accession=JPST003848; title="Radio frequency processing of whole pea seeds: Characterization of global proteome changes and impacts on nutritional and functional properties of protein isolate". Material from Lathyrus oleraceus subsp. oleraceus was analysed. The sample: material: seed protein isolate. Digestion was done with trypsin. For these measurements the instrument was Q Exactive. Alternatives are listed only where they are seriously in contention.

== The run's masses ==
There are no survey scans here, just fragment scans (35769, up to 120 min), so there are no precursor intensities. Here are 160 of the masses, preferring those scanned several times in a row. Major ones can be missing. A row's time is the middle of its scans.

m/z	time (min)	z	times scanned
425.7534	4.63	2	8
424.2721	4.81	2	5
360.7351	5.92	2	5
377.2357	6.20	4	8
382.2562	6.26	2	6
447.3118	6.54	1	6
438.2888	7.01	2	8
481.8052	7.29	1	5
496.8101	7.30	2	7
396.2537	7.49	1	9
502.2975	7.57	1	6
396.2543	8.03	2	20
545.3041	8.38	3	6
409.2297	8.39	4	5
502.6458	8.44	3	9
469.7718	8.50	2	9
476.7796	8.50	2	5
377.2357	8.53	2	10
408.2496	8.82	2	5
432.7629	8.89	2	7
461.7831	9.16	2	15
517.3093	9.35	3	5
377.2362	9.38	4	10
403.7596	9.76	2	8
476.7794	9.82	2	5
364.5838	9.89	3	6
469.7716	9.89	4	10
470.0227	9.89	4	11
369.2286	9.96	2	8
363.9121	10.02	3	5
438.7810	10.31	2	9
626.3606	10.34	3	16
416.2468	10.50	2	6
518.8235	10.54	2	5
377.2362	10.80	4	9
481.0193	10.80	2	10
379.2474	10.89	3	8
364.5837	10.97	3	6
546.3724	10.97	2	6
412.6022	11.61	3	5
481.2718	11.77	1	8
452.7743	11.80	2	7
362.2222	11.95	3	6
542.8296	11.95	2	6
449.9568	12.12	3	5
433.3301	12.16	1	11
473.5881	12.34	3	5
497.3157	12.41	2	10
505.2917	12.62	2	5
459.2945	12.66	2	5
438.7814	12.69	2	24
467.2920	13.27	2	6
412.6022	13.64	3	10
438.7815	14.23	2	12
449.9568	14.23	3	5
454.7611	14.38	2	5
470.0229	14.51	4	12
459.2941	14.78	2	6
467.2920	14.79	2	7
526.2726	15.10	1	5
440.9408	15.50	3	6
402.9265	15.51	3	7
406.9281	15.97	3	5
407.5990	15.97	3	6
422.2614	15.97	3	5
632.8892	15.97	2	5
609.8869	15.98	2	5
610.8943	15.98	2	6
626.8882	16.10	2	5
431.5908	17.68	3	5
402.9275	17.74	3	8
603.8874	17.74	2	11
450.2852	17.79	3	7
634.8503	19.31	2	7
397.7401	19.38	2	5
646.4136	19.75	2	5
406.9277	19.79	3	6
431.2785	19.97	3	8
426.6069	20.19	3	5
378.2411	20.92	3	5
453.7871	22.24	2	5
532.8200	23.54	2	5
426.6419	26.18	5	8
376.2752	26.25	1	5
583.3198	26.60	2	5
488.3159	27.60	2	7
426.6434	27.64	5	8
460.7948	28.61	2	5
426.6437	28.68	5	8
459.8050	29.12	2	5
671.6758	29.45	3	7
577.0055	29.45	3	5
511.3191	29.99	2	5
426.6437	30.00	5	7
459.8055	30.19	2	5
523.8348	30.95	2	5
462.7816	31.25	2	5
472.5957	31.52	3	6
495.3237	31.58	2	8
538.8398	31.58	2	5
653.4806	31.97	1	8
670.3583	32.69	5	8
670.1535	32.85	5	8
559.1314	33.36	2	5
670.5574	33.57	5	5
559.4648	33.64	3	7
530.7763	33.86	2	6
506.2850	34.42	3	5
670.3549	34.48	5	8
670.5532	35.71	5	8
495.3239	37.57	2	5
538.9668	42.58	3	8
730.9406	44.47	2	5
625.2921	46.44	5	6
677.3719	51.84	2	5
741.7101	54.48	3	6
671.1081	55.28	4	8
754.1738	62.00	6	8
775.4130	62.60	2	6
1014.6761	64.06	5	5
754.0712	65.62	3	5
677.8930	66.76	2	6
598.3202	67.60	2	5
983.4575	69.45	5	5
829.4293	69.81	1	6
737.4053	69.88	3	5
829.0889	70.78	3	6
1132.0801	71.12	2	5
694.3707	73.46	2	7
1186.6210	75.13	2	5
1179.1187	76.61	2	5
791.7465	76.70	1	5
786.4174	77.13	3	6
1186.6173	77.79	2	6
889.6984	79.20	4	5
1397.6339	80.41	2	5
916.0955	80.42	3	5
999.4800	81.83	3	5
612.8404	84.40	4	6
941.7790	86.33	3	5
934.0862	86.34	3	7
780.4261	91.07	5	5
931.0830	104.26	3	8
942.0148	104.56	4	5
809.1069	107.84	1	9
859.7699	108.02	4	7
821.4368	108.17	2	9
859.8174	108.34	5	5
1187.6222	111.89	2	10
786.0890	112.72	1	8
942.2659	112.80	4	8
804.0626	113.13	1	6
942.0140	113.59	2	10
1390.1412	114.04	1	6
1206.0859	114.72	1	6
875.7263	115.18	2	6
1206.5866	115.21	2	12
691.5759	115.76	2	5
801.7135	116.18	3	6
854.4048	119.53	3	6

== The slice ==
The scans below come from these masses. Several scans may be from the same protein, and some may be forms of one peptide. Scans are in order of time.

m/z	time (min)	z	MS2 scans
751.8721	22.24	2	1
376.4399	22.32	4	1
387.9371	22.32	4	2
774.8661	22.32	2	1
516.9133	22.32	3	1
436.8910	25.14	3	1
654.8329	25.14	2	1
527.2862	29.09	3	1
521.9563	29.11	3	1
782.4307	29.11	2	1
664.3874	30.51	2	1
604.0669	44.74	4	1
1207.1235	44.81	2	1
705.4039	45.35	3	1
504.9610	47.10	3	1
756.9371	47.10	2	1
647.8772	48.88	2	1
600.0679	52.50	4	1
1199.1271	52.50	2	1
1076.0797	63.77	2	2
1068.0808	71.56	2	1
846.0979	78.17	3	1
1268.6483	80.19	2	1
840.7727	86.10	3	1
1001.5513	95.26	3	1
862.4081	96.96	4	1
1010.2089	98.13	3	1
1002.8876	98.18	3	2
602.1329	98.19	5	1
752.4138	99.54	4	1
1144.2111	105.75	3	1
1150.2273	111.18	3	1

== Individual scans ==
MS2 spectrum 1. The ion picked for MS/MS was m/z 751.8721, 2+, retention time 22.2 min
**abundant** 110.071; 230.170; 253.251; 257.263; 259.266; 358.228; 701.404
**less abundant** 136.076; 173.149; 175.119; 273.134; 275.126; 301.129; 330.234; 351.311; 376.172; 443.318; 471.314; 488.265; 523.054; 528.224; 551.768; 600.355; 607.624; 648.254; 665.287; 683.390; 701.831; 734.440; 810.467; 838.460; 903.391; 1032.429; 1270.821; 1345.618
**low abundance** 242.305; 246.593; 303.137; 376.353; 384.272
Rank 1: [+229.1629]-QIETHHYCSR
Estimated confidence: 90%
Protein: Oil body-associated protein 2A (KIW84_015179, A0A9D5BQ22)
Peak annotations: y1 = 175.12, y4 = 528.22, y5 = 665.29, y7 = 903.39, y8 = 1032.43, b1 = 358.23, b2 = 471.31, b3 = 600.36, b4 = 701.40, b5 = 838.46, b6²⁺ = 488.27, y5-NH3 = 648.25, b4-H2O = 683.39, a1 = 330.23, a2 = 443.32, a5 = 810.47, internal-HY-CO = 273.13, internal-HH = 275.13, internal-HY = 301.13, internal-THH = 376.17, immonium H = 110.07, immonium Y = 136.08, tag ion = 230.17

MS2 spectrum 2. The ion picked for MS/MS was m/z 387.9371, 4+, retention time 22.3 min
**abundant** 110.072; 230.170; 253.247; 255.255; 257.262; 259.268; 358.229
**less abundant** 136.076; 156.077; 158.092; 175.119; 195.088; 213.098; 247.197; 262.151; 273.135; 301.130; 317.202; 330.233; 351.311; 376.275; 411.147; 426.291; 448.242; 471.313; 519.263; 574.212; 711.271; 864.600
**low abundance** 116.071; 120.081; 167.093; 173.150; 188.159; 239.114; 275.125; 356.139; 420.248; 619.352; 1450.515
Relative to scan 1, this peptide measures about 45.99 Da heavier. The peaks in common include that scan's b1, b2 and y1. Moved by the same mass: that scan's y4 to 574.21, y5 to 711.27.
Rank 1: [+229.1629]-QIETHHYC[+45.9877]SR
Estimated confidence: 90%
Protein: Oil body-associated protein 2A (KIW84_015179, A0A9D5BQ22)
Peak annotations: y1 = 175.12, y2 = 262.15, y3 = 411.15, y4 = 574.21, y5 = 711.27, y5²⁺ = 356.14, b1 = 358.23, b2 = 471.31, y1-NH3 = 158.09, a1 = 330.23, internal-TH = 239.11, internal-HY-CO = 273.14, internal-HH = 275.13, internal-HY = 301.13, immonium H = 110.07, immonium Y = 136.08, tag ion = 230.17

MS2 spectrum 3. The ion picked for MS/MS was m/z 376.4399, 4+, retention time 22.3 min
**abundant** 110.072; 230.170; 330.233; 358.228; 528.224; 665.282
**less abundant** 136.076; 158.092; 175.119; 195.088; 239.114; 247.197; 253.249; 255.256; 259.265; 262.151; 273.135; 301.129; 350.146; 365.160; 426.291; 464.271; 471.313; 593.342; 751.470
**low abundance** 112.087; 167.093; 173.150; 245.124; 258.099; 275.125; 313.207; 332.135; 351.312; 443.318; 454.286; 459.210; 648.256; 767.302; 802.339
The same neutral mass as scan 1, in a different charge state and at about the same time. Shared peaks include that scan's b1, b2, y1, y4 and y5.
Rank 1: [+229.1629]-QIETHHYCSR
Estimated confidence: 90%
Protein: Oil body-associated protein 2A (KIW84_015179, A0A9D5BQ22)
Peak annotations: y1 = 175.12, y2 = 262.15, y3 = 365.16, y4 = 528.22, y5 = 665.28, y6 = 802.34, b1 = 358.23, b2 = 471.31, y1-NH3 = 158.09, y2-NH3 = 245.12, y5-NH3 = 648.26, b2-NH3 = 454.29, a1 = 330.23, a2 = 443.32, internal-TH = 239.11, internal-HY-CO = 273.14, internal-HH = 275.13, internal-HY = 301.13, immonium H = 110.07, immonium R-NH3 = 112.09, immonium Y = 136.08, tag ion = 230.17

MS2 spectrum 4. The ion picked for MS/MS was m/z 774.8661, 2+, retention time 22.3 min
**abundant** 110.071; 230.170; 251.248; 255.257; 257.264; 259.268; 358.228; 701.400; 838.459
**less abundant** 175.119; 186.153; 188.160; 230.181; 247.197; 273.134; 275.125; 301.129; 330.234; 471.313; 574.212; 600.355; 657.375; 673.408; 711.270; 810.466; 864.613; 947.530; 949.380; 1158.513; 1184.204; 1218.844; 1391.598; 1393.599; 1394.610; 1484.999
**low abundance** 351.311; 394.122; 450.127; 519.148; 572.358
Same neutral mass as scan 2, at another charge and at about the same time. The peaks in common include scan 2's b1, b2, y1, y4 and y5.
Rank 1: [+229.1629]-QIETHHYC[+45.9877]SR
Estimated confidence: 90%
Protein: Oil body-associated protein 2A (KIW84_015179, A0A9D5BQ22)
Peak annotations: y1 = 175.12, y4 = 574.21, y5 = 711.27, y7 = 949.38, b1 = 358.23, b2 = 471.31, b3 = 600.36, b4 = 701.40, b5 = 838.46, y3-NH3 = 394.12, a1 = 330.23, a3 = 572.36, a4 = 673.41, a5 = 810.47, internal-HYC[+45.9877] = 450.13, immonium H = 110.07, tag ion = 230.17

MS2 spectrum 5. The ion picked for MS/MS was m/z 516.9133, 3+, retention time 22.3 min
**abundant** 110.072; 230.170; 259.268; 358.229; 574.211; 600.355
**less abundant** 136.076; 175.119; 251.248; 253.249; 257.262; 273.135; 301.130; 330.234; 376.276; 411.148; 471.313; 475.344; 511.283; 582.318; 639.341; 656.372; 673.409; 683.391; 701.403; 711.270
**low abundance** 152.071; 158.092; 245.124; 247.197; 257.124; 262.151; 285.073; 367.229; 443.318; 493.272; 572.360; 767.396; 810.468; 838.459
The same neutral mass as scan 4, at another charge and at about the same time. The peaks in common include scan 4's b1, b2, b3, b4, b5, y1, y4 and y5.
Rank 1: [+229.1629]-QIETHHYC[+45.9877]SR
Estimated confidence: 90%
Protein: Oil body-associated protein 2A (KIW84_015179, A0A9D5BQ22)
Peak annotations: y1 = 175.12, y2 = 262.15, y3 = 411.15, y4 = 574.21, y5 = 711.27, b1 = 358.23, b2 = 471.31, b3 = 600.36, b4 = 701.40, b5 = 838.46, y1-NH3 = 158.09, y2-NH3 = 245.12, b4-H2O = 683.39, a1 = 330.23, a2 = 443.32, a3 = 572.36, a4 = 673.41, a5 = 810.47, internal-HY-CO = 273.14, internal-HY = 301.13, immonium H = 110.07, immonium Y = 136.08, tag ion = 230.17

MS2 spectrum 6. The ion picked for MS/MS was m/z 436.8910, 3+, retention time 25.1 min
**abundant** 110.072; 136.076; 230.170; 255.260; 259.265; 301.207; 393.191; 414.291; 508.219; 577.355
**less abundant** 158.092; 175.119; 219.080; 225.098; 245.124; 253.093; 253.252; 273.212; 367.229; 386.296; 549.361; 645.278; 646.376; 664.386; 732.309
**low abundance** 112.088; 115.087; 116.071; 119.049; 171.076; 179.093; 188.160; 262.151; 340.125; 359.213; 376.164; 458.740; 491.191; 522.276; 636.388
Rank 1: (tmt)-ALYSHDMSR
Estimated confidence: 99%
Protein: Oil body-associated protein 2A (KIW84_015179, A0A9D5BQ22)
Peak annotations: y1 = 175.12, y2 = 262.15, y3 = 393.19, y4 = 508.22, y5 = 645.28, y6 = 732.31, b1 = 301.21, b2 = 414.29, b3 = 577.36, b4 = 664.39, b6²⁺ = 458.74, y1-NH3 = 158.09, y2-NH3 = 245.12, y3-NH3 = 376.16, y4-NH3 = 491.19, b4-H2O = 646.38, a1 = 273.21, a2 = 386.30, a3 = 549.36, a4 = 636.39, internal-MS = 219.08, internal-SH = 225.10, internal-HD = 253.09, internal-SHD = 340.13, immonium H = 110.07, immonium R-NH3 = 112.09, immonium Y = 136.08, tag ion = 230.17

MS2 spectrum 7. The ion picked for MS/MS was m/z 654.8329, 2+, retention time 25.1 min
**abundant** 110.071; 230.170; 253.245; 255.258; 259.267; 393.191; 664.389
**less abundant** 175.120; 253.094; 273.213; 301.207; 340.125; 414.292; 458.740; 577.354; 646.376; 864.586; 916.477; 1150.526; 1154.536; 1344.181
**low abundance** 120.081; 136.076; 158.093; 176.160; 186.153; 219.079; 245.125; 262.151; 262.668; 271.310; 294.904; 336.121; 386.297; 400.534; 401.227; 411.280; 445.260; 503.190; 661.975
The same neutral mass as scan 6, at another charge and at about the same time. Recurring here: that scan's b1, b2, b3, b4, b6²⁺, y1, y2 and y3.
Rank 1: (tmt)-ALYSHDMSR
Estimated confidence: 99%
Protein: Oil body-associated protein 2A (KIW84_015179, A0A9D5BQ22)
Peak annotations: y1 = 175.12, y2 = 262.15, y3 = 393.19, b1 = 301.21, b2 = 414.29, b3 = 577.35, b4 = 664.39, b5²⁺ = 401.23, b6 = 916.48, b6²⁺ = 458.74, y1-NH3 = 158.09, y2-NH3 = 245.13, b4-H2O = 646.38, a1 = 273.21, a2 = 386.30, internal-SHD = 340.13, internal-YSHD = 503.19, immonium H = 110.07, immonium Y = 136.08, tag ion = 230.17

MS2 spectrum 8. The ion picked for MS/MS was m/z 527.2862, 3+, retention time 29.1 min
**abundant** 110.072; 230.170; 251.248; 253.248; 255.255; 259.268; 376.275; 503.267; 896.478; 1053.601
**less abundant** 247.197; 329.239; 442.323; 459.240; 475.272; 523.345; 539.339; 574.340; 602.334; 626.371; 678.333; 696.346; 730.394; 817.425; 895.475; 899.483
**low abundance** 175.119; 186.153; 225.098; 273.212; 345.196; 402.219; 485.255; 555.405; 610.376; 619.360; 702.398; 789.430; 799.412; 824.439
Rank 1: (tmt)-DGTVQSH(ox)SFK(tmt)
Estimated confidence: 45%
Protein: aminopyrimidine aminohydrolase (KIW84_040874, A0A9D4X6M2), if the peptide is right
Peak annotations: y1 = 376.28, y2 = 523.35, y3 = 610.38, b1 = 345.20, b2 = 402.22, b3 = 503.27, b4 = 602.33, b5 = 730.39, b6 = 817.43, b3-H2O = 485.26, b6-H2O = 799.41, a3 = 475.27, a4 = 574.34, a5 = 702.40, a6 = 789.43, immonium H = 110.07, tag ion = 230.17

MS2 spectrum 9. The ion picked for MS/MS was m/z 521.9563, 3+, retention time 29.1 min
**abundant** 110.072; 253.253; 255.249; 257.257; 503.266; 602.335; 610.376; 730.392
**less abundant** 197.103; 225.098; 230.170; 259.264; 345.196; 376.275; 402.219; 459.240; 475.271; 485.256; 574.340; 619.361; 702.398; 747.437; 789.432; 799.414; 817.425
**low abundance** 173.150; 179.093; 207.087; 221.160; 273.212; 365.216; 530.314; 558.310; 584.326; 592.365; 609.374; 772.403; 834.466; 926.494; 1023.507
Rank 1: (tmt)-DGTVQSHSFK(tmt)
Estimated confidence: 99%
Protein: aminopyrimidine aminohydrolase (KIW84_040874, A0A9D4X6M2)
Peak annotations: y1 = 376.28, y3 = 610.38, y4 = 747.44, y5 = 834.47, b1 = 345.20, b2 = 402.22, b3 = 503.27, b4 = 602.34, b5 = 730.39, b6 = 817.43, y3-H2O = 592.37, y4-H2O²⁺ = 365.22, b3-H2O = 485.26, b4-H2O = 584.33, b6-H2O = 799.41, b8-H2O = 1023.51, a3 = 475.27, a4 = 574.34, a5 = 702.40, a6 = 789.43, internal-SH-CO = 197.10, internal-SH-H2O = 207.09, internal-SH = 225.10, immonium H = 110.07, tag ion = 230.17

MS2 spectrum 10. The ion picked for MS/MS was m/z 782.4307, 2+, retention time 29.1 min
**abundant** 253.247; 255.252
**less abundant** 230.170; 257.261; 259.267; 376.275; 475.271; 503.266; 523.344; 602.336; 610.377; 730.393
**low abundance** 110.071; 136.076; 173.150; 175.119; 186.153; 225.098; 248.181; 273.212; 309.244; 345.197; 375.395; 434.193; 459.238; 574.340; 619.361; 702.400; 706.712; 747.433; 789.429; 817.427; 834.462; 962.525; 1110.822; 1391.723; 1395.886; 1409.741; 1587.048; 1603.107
The same neutral mass as scan 9, in a different charge state and at about the same time. Shared peaks include scan 9's b3, b4, b5, b6, y1, y3, y4 and y5.
Rank 1: (tmt)-DGTVQSHSFK(tmt)
Estimated confidence: 99%
Protein: aminopyrimidine aminohydrolase (KIW84_040874, A0A9D4X6M2)
Peak annotations: y1 = 376.28, y2 = 523.34, y3 = 610.38, y4 = 747.43, y5 = 834.46, y6 = 962.53, b1 = 345.20, b3 = 503.27, b4 = 602.34, b5 = 730.39, b6 = 817.43, a3 = 475.27, a4 = 574.34, a5 = 702.40, a6 = 789.43, immonium H = 110.07, tag ion = 230.17

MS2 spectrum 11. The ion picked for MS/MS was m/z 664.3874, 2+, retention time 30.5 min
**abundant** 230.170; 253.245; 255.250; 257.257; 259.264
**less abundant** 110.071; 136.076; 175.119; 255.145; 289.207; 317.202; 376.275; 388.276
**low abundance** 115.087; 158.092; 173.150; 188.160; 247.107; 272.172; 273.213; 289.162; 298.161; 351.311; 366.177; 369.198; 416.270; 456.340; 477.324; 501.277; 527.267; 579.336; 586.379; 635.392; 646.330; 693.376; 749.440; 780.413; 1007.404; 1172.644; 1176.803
Rank 1: (tmt)-SVYNSATK(tmt)
Estimated confidence: 99%
Protein: aminopyrimidine aminohydrolase (KIW84_040874, A0A9D4X6M2)
Peak annotations: y1 = 376.28, y2 = 477.32, y4 = 635.39, y5 = 749.44, b1 = 317.20, b2 = 416.27, b3 = 579.34, b4 = 693.38, b5 = 780.41, a1 = 289.21, a2 = 388.28, immonium Y = 136.08, tag ion = 230.17

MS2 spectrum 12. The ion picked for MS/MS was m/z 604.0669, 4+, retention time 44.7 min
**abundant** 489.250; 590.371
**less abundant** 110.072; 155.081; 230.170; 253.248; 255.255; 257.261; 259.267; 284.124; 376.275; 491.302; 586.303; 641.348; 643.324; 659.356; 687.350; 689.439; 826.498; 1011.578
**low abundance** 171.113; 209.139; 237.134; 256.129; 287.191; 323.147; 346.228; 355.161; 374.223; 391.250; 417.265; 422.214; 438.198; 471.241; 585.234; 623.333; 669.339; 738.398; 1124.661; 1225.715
Rank 1: (tmt)-GSDPTPGEAM(ox)TIGQHVVDK(tmt)
Estimated confidence: 98%
Protein: Oil body-associated protein 2A (KIW84_015179, A0A9D5BQ22)
Peak annotations: y1 = 376.28, y2 = 491.30, y3 = 590.37, y4 = 689.44, y5 = 826.50, y7 = 1011.58, y8 = 1124.66, y9 = 1225.72, b1 = 287.19, b2 = 374.22, b3 = 489.25, b4 = 586.30, b5 = 687.35, b3-H2O = 471.24, b5-H2O = 669.34, a2 = 346.23, a5 = 659.36, internal-PG = 155.08, internal-IG = 171.11, internal-HV-CO = 209.14, internal-HV = 237.13, internal-TPG = 256.13, internal-PGE = 284.12, internal-GQH = 323.15, internal-PGEA = 355.16, internal-GQHV = 422.21, immonium H = 110.07, tag ion = 230.17

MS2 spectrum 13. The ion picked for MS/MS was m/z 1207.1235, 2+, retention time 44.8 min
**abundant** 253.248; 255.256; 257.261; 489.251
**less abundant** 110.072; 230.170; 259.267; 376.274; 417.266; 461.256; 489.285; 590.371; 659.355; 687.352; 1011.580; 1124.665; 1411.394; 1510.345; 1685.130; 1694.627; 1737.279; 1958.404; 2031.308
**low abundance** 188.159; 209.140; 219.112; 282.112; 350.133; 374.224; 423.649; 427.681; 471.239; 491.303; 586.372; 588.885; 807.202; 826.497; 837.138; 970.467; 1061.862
The same neutral mass as scan 12, in a different charge state and at about the same time. Recurring here: that scan's b3, b5, y1, y2, y3, y5, y7 and y8.
Rank 1: (tmt)-GSDPTPGEAM(ox)TIGQHVVDK(tmt)
Estimated confidence: 99%
Protein: Oil body-associated protein 2A (KIW84_015179, A0A9D5BQ22)
Peak annotations: y1 = 376.27, y2 = 491.30, y3 = 590.37, y5 = 826.50, y7 = 1011.58, y8 = 1124.67, b2 = 374.22, b3 = 489.25, b5 = 687.35, b8 = 970.47, b3-H2O = 471.24, a3 = 461.26, a5 = 659.36, immonium H = 110.07, tag ion = 230.17

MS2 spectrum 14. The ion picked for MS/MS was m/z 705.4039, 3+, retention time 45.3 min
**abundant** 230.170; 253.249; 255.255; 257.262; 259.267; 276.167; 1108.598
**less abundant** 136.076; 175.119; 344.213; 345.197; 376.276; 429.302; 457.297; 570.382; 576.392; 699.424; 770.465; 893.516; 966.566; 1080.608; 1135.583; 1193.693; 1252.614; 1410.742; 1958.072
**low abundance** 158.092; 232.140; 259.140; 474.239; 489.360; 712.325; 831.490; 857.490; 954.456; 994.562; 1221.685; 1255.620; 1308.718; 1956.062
Rank 1: (tmt)-DEK(tmt)YNISTESIK(tmt)
Estimated confidence: 99%
Protein: Oil body-associated protein 2A (KIW84_015179, A0A9D5BQ22)
Peak annotations: y1 = 376.28, y2 = 489.36, y3 = 576.39, y6 = 893.52, b1 = 345.20, b2 = 474.24, b3 = 831.49, b4 = 994.56, b5 = 1108.60, b6 = 1221.69, b7 = 1308.72, y4-H2O²⁺ = 344.21, a4 = 966.57, a5 = 1080.61, a6 = 1193.69, immonium Y = 136.08, tag ion = 230.17

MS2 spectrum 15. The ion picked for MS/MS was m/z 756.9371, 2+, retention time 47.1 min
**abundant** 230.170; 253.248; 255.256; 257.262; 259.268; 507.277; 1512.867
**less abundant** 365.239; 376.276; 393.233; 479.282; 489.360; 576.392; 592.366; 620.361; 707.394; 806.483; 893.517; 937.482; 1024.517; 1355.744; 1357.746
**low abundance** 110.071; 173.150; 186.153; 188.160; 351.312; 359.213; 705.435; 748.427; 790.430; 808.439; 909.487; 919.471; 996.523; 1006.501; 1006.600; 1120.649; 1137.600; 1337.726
Relative to scan 14, the neutral mass is about 601.33 Da lighter. Shared peaks include that scan's y1, y2, y3 and y6. Moved by the same mass: scan 14's b4 to 393.23 (b1 here), b5 to 507.28 (b2 here), b6 to 620.36 (b3 here), b7 to 707.39 (b4 here).
Rank 1: (tmt)-YNISTESIK(tmt)
Estimated confidence: 99%
Protein: Oil body-associated protein 2A (KIW84_015179, A0A9D5BQ22)
Peak annotations: y1 = 376.28, y2 = 489.36, y3 = 576.39, y4 = 705.44, y5 = 806.48, y6 = 893.52, y7 = 1006.60, y8 = 1120.65, b1 = 393.23, b2 = 507.28, b3 = 620.36, b4 = 707.39, b5 = 808.44, b6 = 937.48, b7 = 1024.52, b8 = 1137.60, b5-H2O = 790.43, b6-H2O = 919.47, b7-H2O = 1006.50, a1 = 365.24, a2 = 479.28, a3 = 592.37, a6 = 909.49, a7 = 996.52, precursor-NH3²⁺ = 748.43, precursor = 1512.87, tag ion = 230.17

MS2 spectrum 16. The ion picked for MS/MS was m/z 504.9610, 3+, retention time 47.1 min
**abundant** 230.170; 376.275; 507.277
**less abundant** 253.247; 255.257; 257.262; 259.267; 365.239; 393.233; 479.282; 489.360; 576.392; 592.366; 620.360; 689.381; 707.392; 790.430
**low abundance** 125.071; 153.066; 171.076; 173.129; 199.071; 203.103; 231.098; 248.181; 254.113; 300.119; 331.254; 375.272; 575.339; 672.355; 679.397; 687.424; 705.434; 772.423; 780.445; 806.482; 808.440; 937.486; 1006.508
Same neutral mass as scan 15, at another charge and at about the same time. The peaks in common include scan 15's b4, b5, b6, y1, y2, y3, y4 and y5.
Rank 1: (tmt)-YNISTESIK(tmt)
Estimated confidence: 99%
Protein: Oil body-associated protein 2A (KIW84_015179, A0A9D5BQ22)
Peak annotations: y1 = 376.28, y2 = 489.36, y3 = 576.39, y4 = 705.43, y5 = 806.48, b1 = 393.23, b2 = 507.28, b3 = 620.36, b4 = 707.39, b5 = 808.44, b6 = 937.49, y4-H2O = 687.42, b4-H2O = 689.38, b5-H2O = 790.43, b7-H2O = 1006.51, a1 = 365.24, a2 = 479.28, a3 = 592.37, a4 = 679.40, a5 = 780.45, internal-TE-CO = 203.10, internal-TE = 231.10, tag ion = 230.17

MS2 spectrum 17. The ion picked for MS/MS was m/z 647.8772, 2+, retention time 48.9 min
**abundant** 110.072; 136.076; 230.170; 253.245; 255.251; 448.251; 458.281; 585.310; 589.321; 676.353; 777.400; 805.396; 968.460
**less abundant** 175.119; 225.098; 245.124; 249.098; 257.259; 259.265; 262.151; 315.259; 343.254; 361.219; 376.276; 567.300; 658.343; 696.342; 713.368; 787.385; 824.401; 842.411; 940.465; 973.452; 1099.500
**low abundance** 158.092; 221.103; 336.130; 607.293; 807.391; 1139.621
Rank 1: (tmt)-FDDALQK(tmt)
Estimated confidence: 45%
Also possible: (tmt)-LTRFAASGSR - 20%
More than one sequence is compatible with the scan.
Protein: Outer envelope protein 61 (KIW84_075479, A0A9D4VWT2), if the peptide is right
Peak annotations (first sequence): y1 = 376.28, b3 = 607.29, tag ion = 230.17
Probably mixed in: (tmt)-IDMSEYMEQHSVSR, 3+, precursor 647.64. Ions: y1 = 175.12, y2 = 262.15, y3 = 361.22, y4 = 448.25, b2 = 458.28, y5 = 585.31, b3 = 589.32, b4 = 676.35, y6 = 713.37, b5 = 805.40, y7 = 842.41, b6 = 968.46, y8 = 973.45, b7 = 1099.50

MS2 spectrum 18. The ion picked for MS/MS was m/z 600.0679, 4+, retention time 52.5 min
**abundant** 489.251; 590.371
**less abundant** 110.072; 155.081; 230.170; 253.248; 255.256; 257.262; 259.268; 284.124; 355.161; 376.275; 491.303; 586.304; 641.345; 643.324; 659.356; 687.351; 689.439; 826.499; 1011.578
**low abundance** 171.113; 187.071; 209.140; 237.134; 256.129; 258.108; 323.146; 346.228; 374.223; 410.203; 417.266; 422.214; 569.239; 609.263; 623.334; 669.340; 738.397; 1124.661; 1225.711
Against scan 13, the neutral mass is about 15.99 Da lighter. Shared peaks include scan 13's b3, b5, y1, y2, y3, y5, y7 and y8.
Rank 1: (tmt)-GSDPTPGEAMTIGQHVVDK(tmt)
Estimated confidence: 99%
Protein: Oil body-associated protein 2A (KIW84_015179, A0A9D5BQ22)
Peak annotations: y1 = 376.28, y2 = 491.30, y3 = 590.37, y4 = 689.44, y5 = 826.50, y7 = 1011.58, y8 = 1124.66, y9 = 1225.71, b2 = 374.22, b3 = 489.25, b4 = 586.30, b5 = 687.35, b5-H2O = 669.34, a2 = 346.23, a5 = 659.36, internal-PG = 155.08, internal-IG = 171.11, internal-GE = 187.07, internal-HV-CO = 209.14, internal-HV = 237.13, internal-TPG = 256.13, internal-GEA = 258.11, internal-PGE = 284.12, internal-GQH = 323.15, internal-PGEA = 355.16, internal-GQHV = 422.21, immonium H = 110.07, tag ion = 230.17

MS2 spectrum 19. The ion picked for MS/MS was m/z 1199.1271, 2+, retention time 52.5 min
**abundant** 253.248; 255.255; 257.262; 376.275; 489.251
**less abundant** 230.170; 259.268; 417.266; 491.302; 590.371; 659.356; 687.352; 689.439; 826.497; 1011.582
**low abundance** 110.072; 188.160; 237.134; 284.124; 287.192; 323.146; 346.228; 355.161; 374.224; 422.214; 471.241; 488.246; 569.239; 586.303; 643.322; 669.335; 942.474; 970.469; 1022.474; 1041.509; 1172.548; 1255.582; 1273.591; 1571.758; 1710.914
The same neutral mass as scan 18, in a different charge state and at about the same time. Recurring here: scan 18's b4, b5, y1, y2, y3, y4, y5 and y7.
Rank 1: (tmt)-GSDPTPGEAMTIGQHVVDK(tmt)
Estimated confidence: 99%
Protein: Oil body-associated protein 2A (KIW84_015179, A0A9D5BQ22)
Peak annotations: y1 = 376.28, y2 = 491.30, y3 = 590.37, y4 = 689.44, y5 = 826.50, y7 = 1011.58, y14 = 1710.91, b1 = 287.19, b2 = 374.22, b3 = 489.25, b4 = 586.30, b5 = 687.35, b8 = 970.47, b9 = 1041.51, b10 = 1172.55, b11 = 1273.59, b14 = 1571.76, b3-H2O = 471.24, b5-H2O = 669.34, b11-H2O = 1255.58, a2 = 346.23, a5 = 659.36, a8 = 942.47, internal-HV = 237.13, internal-PGE = 284.12, internal-GQH = 323.15, internal-PGEA = 355.16, internal-GQHV = 422.21, immonium H = 110.07, tag ion = 230.17

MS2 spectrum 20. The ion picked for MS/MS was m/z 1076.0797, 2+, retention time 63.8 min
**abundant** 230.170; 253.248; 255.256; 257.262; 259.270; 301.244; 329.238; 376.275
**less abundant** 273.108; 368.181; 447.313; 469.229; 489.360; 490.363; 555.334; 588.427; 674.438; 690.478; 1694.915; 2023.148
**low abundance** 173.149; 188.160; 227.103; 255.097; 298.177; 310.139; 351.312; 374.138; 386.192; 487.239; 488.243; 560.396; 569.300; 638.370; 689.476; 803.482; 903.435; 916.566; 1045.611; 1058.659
Rank 1: (tmt)-VPEM(ox)IGM(ox)SELENLAK(tmt)
Estimated confidence: 99%
Protein: Oil body-associated protein 2A (KIW84_015179, A0A9D5BQ22)
Peak annotations: y1 = 376.28, y2 = 447.31, y3 = 560.40, y4 = 674.44, y5 = 803.48, y6 = 916.57, y7 = 1045.61, b1 = 329.24, b3 = 555.33, b4-CH4SO = 638.37, a1 = 301.24, internal-PEM(ox) = 374.14, tag ion = 230.17

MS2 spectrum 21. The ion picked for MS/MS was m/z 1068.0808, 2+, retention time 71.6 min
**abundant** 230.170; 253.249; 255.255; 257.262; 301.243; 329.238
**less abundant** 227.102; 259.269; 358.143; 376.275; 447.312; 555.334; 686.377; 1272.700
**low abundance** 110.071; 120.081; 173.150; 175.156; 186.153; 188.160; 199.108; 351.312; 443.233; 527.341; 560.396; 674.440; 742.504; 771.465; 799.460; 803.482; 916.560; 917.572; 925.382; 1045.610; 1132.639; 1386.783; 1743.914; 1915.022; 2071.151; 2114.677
Against scan 20, this peptide measures about 16.00 Da lighter. Shared peaks include scan 20's b3, y1, y2, y3, y4, y5, y6 and y7.
Rank 1: (tmt)-VPEMIGM(ox)SELENLAK(tmt)
Estimated confidence: 99%
Protein: Oil body-associated protein 2A (KIW84_015179, A0A9D5BQ22)
Peak annotations: y1 = 376.28, y2 = 447.31, y3 = 560.40, y4 = 674.44, y5 = 803.48, y6 = 916.56, y7 = 1045.61, y8 = 1132.64, b1 = 329.24, b3 = 555.33, b4 = 686.38, b5 = 799.46, y10-CH4SO = 1272.70, a1 = 301.24, a3 = 527.34, a5 = 771.47, internal-PEM = 358.14, tag ion = 230.17

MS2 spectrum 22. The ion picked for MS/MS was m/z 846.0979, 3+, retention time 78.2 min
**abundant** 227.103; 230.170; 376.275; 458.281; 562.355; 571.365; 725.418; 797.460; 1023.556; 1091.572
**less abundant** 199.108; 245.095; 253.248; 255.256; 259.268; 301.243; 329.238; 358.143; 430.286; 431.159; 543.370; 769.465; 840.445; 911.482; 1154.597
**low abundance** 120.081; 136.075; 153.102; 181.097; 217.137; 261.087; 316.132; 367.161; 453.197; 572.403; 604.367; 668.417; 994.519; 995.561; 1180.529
Rank 1: (tmt)-VEIPEPEMINPM(ox)ADYWK(tmt)
Estimated confidence: 98%
Protein: Oil body-associated protein 2A (KIW84_015179, A0A9D5BQ22)
Peak annotations: y1 = 376.28, y2 = 562.36, y3 = 725.42, y4 = 840.45, y5 = 911.48, b1 = 329.24, b2 = 458.28, b3 = 571.37, b4 = 668.42, b5 = 797.46, b7 = 1023.56, b8 = 1154.60, y6-CH4SO = 994.52, y7-CH4SO = 1091.57, a1 = 301.24, a2 = 430.29, a3 = 543.37, a5 = 769.47, a7 = 995.56, internal-PE-CO = 199.11, internal-PE = 227.10, internal-PM(ox) = 245.10, internal-PM(ox)A = 316.13, internal-PEM = 358.14, internal-PM(ox)AD = 431.16, internal-PEPE = 453.20, immonium Y = 136.08, tag ion = 230.17

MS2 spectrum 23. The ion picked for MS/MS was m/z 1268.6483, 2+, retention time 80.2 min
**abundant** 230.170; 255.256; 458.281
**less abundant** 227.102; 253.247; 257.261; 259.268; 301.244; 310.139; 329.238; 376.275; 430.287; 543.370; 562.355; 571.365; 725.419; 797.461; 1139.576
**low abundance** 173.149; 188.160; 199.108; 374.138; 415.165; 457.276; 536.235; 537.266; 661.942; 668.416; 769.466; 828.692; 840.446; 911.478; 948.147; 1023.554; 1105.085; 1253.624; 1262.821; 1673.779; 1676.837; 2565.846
The same neutral mass as scan 22, in a different charge state, but 2 min later. A modification may sit on another residue here, which would move the fragments between the two sites. Shared peaks include scan 22's b4, b5, b7, y1, y2, y3, y4 and y5.
Rank 1: (tmt)-VEIPEPEM(ox)INPMADYWK(tmt)
Estimated confidence: 99%
Protein: Oil body-associated protein 2A (KIW84_015179, A0A9D5BQ22)
Peak annotations: y1 = 376.28, y2 = 562.36, y3 = 725.42, y4 = 840.45, y5 = 911.48, y7 = 1139.58, y8 = 1253.62, b1 = 329.24, b2 = 458.28, b3 = 571.37, b4 = 668.42, b5 = 797.46, b7 = 1023.55, a1 = 301.24, a2 = 430.29, a3 = 543.37, a5 = 769.47, internal-PE-CO = 199.11, internal-PE = 227.10, internal-PEM(ox) = 374.14, internal-PMAD = 415.17, tag ion = 230.17

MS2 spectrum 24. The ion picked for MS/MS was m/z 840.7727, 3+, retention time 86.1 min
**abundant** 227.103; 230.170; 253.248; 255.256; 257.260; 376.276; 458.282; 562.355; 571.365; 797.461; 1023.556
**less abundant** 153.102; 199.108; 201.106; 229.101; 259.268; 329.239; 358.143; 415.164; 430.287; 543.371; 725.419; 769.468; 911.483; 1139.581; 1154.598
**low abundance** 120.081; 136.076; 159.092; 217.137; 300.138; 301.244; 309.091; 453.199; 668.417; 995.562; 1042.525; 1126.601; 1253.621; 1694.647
Compared with scan 22, the neutral mass is about 15.98 Da lighter. Shared peaks include that scan's b4, b5, b7, b8, y1, y2, y3 and y5.
Rank 1: (tmt)-VEIPEPEMINPMADYWK(tmt)
Estimated confidence: 99%
Protein: Oil body-associated protein 2A (KIW84_015179, A0A9D5BQ22)
Peak annotations: y1 = 376.28, y2 = 562.36, y3 = 725.42, y5 = 911.48, y6 = 1042.53, y7 = 1139.58, y8 = 1253.62, b1 = 329.24, b2 = 458.28, b3 = 571.37, b4 = 668.42, b5 = 797.46, b7 = 1023.56, b8 = 1154.60, a1 = 301.24, a2 = 430.29, a3 = 543.37, a5 = 769.47, a7 = 995.56, a8 = 1126.60, internal-PE-CO = 199.11, internal-PM-CO = 201.11, internal-PE = 227.10, internal-PM = 229.10, internal-PMA = 300.14, internal-PEM = 358.14, internal-PMAD = 415.16, internal-PEPE = 453.20, immonium Y = 136.08, immonium W = 159.09, tag ion = 230.17

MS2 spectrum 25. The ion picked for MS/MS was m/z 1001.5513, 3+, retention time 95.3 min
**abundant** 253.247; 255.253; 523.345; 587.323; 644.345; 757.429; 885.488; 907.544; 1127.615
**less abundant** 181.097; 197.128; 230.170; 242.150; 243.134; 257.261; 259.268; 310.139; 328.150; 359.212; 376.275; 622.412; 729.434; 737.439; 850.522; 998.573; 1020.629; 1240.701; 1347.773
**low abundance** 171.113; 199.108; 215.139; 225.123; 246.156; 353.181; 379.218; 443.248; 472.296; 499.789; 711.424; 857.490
Rank 1: (tmt)-ELDGIQIELQATDPTEIGLDVFK(tmt)
Estimated confidence: 99%
Protein: Actin-depolymerizing factor 3 (KIW84_071698, A0A9D4VK68)
Peak annotations: y1 = 376.28, y2 = 523.35, y3 = 622.41, y4 = 737.44, y5 = 850.52, y6 = 907.54, y7 = 1020.63, y10 = 1347.77, b1 = 359.21, b2 = 472.30, b3 = 587.32, b4 = 644.35, b5 = 757.43, b6 = 885.49, b7 = 998.57, b8 = 1127.62, b9 = 1240.70, a5 = 729.43, a6 = 857.49, internal-GI = 171.11, internal-PT-H2O = 181.10, internal-PT = 199.11, internal-IE-CO = 215.14, internal-IE-H2O = 225.12, internal-IQ = 242.15, internal-IE = 243.13, internal-PTE-H2O = 310.14, internal-PTE = 328.15, tag ion = 230.17

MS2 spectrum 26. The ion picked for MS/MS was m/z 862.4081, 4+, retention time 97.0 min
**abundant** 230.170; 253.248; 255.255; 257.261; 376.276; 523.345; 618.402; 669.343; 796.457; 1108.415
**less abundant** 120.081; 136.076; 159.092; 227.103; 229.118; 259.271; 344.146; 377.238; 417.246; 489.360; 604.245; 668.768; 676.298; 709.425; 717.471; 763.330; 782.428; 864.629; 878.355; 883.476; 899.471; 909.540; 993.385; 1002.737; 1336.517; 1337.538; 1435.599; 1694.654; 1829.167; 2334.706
Rank 1: (tmt)-ESDDSDDDVEVILGGIASM(ox)NDDISWFK(tmt)
Estimated confidence: 90%
Protein: a variant or close relative of aminopyrimidine aminohydrolase (KIW84_040874, A0A9D4X6M2)
Peak annotations: y1 = 376.28, y2 = 523.35, y3 = 709.43, y4 = 796.46, y5 = 909.54, b4 = 676.30, b5 = 763.33, b6 = 878.36, b7 = 993.39, b8 = 1108.42, b10 = 1336.52, b11 = 1435.60, internal-VE = 229.12, internal-DVE = 344.15, immonium F = 120.08, immonium W = 159.09, tag ion = 230.17

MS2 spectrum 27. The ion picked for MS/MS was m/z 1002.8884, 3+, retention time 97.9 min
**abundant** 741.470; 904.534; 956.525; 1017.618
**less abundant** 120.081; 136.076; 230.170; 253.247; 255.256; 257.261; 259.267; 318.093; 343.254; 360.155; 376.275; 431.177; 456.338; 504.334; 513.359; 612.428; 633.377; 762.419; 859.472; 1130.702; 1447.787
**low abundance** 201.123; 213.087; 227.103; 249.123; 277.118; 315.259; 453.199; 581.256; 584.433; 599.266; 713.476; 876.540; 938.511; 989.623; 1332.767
Rank 1: (tmt)-LIGVEYIISDDIFETLPPEEQK(tmt)
Estimated confidence: 99%
Protein: Oil body-associated protein 2A (KIW84_015179, A0A9D5BQ22)
Peak annotations: y1 = 376.28, y2 = 504.33, y3 = 633.38, y4 = 762.42, y5 = 859.47, y6 = 956.53, b1 = 343.25, b2 = 456.34, b3 = 513.36, b4 = 612.43, b5 = 741.47, b6 = 904.53, b7 = 1017.62, b8 = 1130.70, b10 = 1332.77, b11 = 1447.79, y6-H2O = 938.51, a1 = 315.26, a4 = 584.43, a5 = 713.48, a6 = 876.54, a7 = 989.62, internal-IS = 201.12, internal-PE = 227.10, internal-FE-CO = 249.12, internal-FE = 277.12, internal-SDD = 318.09, internal-ISDD = 431.18, internal-PPEE = 453.20, internal-PPEEQ = 581.26, immonium F = 120.08, immonium Y = 136.08, tag ion = 230.17

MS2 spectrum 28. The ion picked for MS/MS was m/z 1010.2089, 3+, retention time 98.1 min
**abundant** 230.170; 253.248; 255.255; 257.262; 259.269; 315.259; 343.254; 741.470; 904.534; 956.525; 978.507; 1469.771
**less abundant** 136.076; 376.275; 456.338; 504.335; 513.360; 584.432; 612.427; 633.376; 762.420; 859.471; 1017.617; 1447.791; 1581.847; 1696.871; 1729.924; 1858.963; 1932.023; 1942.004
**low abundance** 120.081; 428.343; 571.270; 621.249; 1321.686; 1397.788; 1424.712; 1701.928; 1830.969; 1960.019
Rank 1: not identified

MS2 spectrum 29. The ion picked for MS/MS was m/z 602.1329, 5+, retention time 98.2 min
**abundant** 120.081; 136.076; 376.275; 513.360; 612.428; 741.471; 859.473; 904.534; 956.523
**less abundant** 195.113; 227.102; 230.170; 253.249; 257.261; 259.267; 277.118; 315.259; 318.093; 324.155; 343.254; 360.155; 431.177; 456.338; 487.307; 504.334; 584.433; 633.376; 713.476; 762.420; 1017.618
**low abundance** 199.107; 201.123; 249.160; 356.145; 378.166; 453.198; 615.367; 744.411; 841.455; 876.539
The same neutral mass as scan 27, in a different charge state and at about the same time. The peaks in common include scan 27's b6, b7, y1, y2, y3, y4, y5 and y6.
Rank 1: (tmt)-LIGVEYIISDDIFETLPPEEQK(tmt)
Estimated confidence: 99%
Protein: Oil body-associated protein 2A (KIW84_015179, A0A9D5BQ22)
Peak annotations: y1 = 376.28, y2 = 504.33, y3 = 633.38, y4 = 762.42, y5 = 859.47, y6 = 956.52, b1 = 343.25, b2 = 456.34, b3 = 513.36, b4 = 612.43, b5 = 741.47, b6 = 904.53, b7 = 1017.62, y2-NH3 = 487.31, y3-H2O = 615.37, y4-H2O = 744.41, y5-H2O = 841.46, a1 = 315.26, a4 = 584.43, a5 = 713.48, a6 = 876.54, internal-PP = 195.11, internal-PE-CO = 199.11, internal-IS = 201.12, internal-PE = 227.10, internal-FE = 277.12, internal-SDD = 318.09, internal-PPE = 324.16, internal-PEE = 356.15, internal-FET-H2O = 360.16, internal-FET = 378.17, internal-ISDD = 431.18, internal-PPEE = 453.20, immonium F = 120.08, immonium Y = 136.08, tag ion = 230.17

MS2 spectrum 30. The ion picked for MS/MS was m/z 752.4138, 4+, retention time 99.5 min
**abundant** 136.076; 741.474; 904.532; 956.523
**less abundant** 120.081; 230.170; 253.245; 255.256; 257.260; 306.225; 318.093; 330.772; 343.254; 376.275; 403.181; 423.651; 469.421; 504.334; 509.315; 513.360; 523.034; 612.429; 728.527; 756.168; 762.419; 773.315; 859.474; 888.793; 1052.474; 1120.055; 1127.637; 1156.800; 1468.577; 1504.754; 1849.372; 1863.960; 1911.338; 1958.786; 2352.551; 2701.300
The same neutral mass as scan 29, in a different charge state. The peaks in common include scan 29's b4, b5, b6, y1, y2, y4, y5 and y6.
Rank 1: (tmt)-LIGVEYIISDDIFETLPPEEQK(tmt)
Estimated confidence: 90%
Protein: Oil body-associated protein 2A (KIW84_015179, A0A9D5BQ22)
Peak annotations: y1 = 376.28, y2 = 504.33, y4 = 762.42, y5 = 859.47, y6 = 956.52, b1 = 343.25, b3 = 513.36, b4 = 612.43, b5 = 741.47, b6 = 904.53, internal-SDD = 318.09, immonium F = 120.08, immonium Y = 136.08, tag ion = 230.17

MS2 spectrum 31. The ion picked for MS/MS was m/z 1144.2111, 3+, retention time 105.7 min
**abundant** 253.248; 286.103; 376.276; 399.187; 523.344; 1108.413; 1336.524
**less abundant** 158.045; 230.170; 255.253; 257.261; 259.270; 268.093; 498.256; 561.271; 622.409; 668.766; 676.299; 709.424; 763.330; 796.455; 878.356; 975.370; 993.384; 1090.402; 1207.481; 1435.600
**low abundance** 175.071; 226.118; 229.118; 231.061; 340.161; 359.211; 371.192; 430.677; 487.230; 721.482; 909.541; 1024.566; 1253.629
Compared with scan 26, the neutral mass is about 15.99 Da lighter. The peaks in common include scan 26's b8, b10, b11, y1, y2, y3, y4 and y5.
Rank 1: (tmt)-ESDDSDDDVEVILGGIASMNDDISWFK(tmt)
Estimated confidence: 99%
Protein: a variant or close relative of aminopyrimidine aminohydrolase (KIW84_040874, A0A9D4X6M2)
Peak annotations: y1 = 376.28, y2 = 523.34, y3 = 709.42, y4 = 796.46, y5 = 909.54, y6 = 1024.57, y8 = 1253.63, b1 = 359.21, b3 = 561.27, b4 = 676.30, b5 = 763.33, b6 = 878.36, b7 = 993.38, b8 = 1108.41, b9 = 1207.48, b10 = 1336.52, b11 = 1435.60, b7-H2O = 975.37, b8-H2O = 1090.40, internal-VE = 229.12, internal-DD = 231.06, tag ion = 230.17

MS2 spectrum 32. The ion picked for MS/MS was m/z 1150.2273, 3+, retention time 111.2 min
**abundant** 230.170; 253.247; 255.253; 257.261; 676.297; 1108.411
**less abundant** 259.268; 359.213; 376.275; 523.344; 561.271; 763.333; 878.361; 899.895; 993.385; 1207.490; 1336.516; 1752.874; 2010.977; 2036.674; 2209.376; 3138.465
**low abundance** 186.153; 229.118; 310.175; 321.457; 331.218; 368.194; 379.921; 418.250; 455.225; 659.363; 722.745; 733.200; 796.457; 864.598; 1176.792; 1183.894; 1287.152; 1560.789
Rank 1: (tmt)-ESDDSDDDVEVILGGIASM(ox)NDDISWFK(tmt) at M+2
Estimated confidence: 85%
Also possible: (tmt)-ESDDSDDDVEVILGGIASM(ox)N(deam)DDISWFK(tmt) at M+1 - 5%
Deamidation and a 13C precursor both add about 1 Da.
Protein: a variant or close relative of aminopyrimidine aminohydrolase (KIW84_040874, A0A9D4X6M2)
Peak annotations (first sequence): y1 = 376.28, y2 = 523.34, y4 = 796.46, b1 = 359.21, b3 = 561.27, b4 = 676.30, b5 = 763.33, b6 = 878.36, b7 = 993.39, b8 = 1108.41, b9 = 1207.49, b10 = 1336.52, a1 = 331.22, a2 = 418.25, tag ion = 230.17

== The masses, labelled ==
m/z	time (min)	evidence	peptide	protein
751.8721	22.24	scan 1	[+229.1629]-QIETHHYCSR	Oil body-associated protein 2A (A0A9D5BQ22)
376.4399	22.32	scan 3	[+229.1629]-QIETHHYCSR	Oil body-associated protein 2A (A0A9D5BQ22)
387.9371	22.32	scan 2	[+229.1629]-QIETHHYC[+45.9877]SR	Oil body-associated protein 2A (A0A9D5BQ22)
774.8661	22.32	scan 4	[+229.1629]-QIETHHYC[+45.9877]SR	Oil body-associated protein 2A (A0A9D5BQ22)
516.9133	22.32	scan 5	[+229.1629]-QIETHHYC[+45.9877]SR	Oil body-associated protein 2A (A0A9D5BQ22)
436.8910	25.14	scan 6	(tmt)-ALYSHDMSR	Oil body-associated protein 2A (A0A9D5BQ22)
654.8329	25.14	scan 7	(tmt)-ALYSHDMSR	Oil body-associated protein 2A (A0A9D5BQ22)
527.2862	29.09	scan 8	(tmt)-DGTVQSH(ox)SFK(tmt) (only a guess)	aminopyrimidine aminohydrolase (A0A9D4X6M2), if the peptide is right
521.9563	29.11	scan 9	(tmt)-DGTVQSHSFK(tmt)	aminopyrimidine aminohydrolase (A0A9D4X6M2)
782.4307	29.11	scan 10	(tmt)-DGTVQSHSFK(tmt)	aminopyrimidine aminohydrolase (A0A9D4X6M2)
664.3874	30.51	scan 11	(tmt)-SVYNSATK(tmt)	aminopyrimidine aminohydrolase (A0A9D4X6M2)
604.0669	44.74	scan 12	(tmt)-GSDPTPGEAM(ox)TIGQHVVDK(tmt)	Oil body-associated protein 2A (A0A9D5BQ22)
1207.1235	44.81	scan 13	(tmt)-GSDPTPGEAM(ox)TIGQHVVDK(tmt)	Oil body-associated protein 2A (A0A9D5BQ22)
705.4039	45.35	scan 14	(tmt)-DEK(tmt)YNISTESIK(tmt)	Oil body-associated protein 2A (A0A9D5BQ22)
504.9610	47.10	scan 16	(tmt)-YNISTESIK(tmt)	Oil body-associated protein 2A (A0A9D5BQ22)
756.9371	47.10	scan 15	(tmt)-YNISTESIK(tmt)	Oil body-associated protein 2A (A0A9D5BQ22)
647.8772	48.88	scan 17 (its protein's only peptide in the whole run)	(tmt)-FDDALQK(tmt) (only a guess)	Outer envelope protein 61 (A0A9D4VWT2), if the peptide is right (rests on one peptide)
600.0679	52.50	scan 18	(tmt)-GSDPTPGEAMTIGQHVVDK(tmt)	Oil body-associated protein 2A (A0A9D5BQ22)
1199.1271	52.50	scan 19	(tmt)-GSDPTPGEAMTIGQHVVDK(tmt)	Oil body-associated protein 2A (A0A9D5BQ22)
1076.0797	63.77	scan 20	(tmt)-VPEM(ox)IGM(ox)SELENLAK(tmt)	Oil body-associated protein 2A (A0A9D5BQ22)
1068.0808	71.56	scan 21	(tmt)-VPEMIGM(ox)SELENLAK(tmt)	Oil body-associated protein 2A (A0A9D5BQ22)
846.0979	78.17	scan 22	(tmt)-VEIPEPEMINPM(ox)ADYWK(tmt)	Oil body-associated protein 2A (A0A9D5BQ22)
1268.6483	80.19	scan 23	(tmt)-VEIPEPEM(ox)INPMADYWK(tmt)	Oil body-associated protein 2A (A0A9D5BQ22)
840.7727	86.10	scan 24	(tmt)-VEIPEPEMINPMADYWK(tmt)	Oil body-associated protein 2A (A0A9D5BQ22)
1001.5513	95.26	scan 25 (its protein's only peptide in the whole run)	(tmt)-ELDGIQIELQATDPTEIGLDVFK(tmt)	Actin-depolymerizing factor 3 (A0A9D4VK68) (rests on one peptide)
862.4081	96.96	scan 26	(tmt)-ESDDSDDDVEVILGGIASM(ox)NDDISWFK(tmt)	a variant or close relative of aminopyrimidine aminohydrolase (A0A9D4X6M2)
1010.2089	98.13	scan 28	unknown	-
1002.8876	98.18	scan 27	(tmt)-LIGVEYIISDDIFETLPPEEQK(tmt)	Oil body-associated protein 2A (A0A9D5BQ22)
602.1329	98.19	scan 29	(tmt)-LIGVEYIISDDIFETLPPEEQK(tmt)	Oil body-associated protein 2A (A0A9D5BQ22)
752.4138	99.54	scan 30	(tmt)-LIGVEYIISDDIFETLPPEEQK(tmt)	Oil body-associated protein 2A (A0A9D5BQ22)
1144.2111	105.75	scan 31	(tmt)-ESDDSDDDVEVILGGIASMNDDISWFK(tmt)	a variant or close relative of aminopyrimidine aminohydrolase (A0A9D4X6M2)
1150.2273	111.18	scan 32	(tmt)-ESDDSDDDVEVILGGIASM(ox)NDDISWFK(tmt) at M+2	a variant or close relative of aminopyrimidine aminohydrolase (A0A9D4X6M2)

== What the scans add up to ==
- Scans 1, 2, 3, 4, 5, 6, 7, 12, 13, 14, 15, 16, 18, 19, 20, 21, 22, 23, 24, 27, 29 and 30: 8 peptides of Oil body-associated protein 2A (KIW84_015179, A0A9D5BQ22). These scans cover residues 15-33, 55-73, 94-115, 134-148, 193-204 and 208-224 of its 246 residues.
- Scans 9, 10, 11, 26, 31 and 32: 3 peptides of aminopyrimidine aminohydrolase (KIW84_040874, A0A9D4X6M2) or of its close relatives. Scan 8 may belong here too.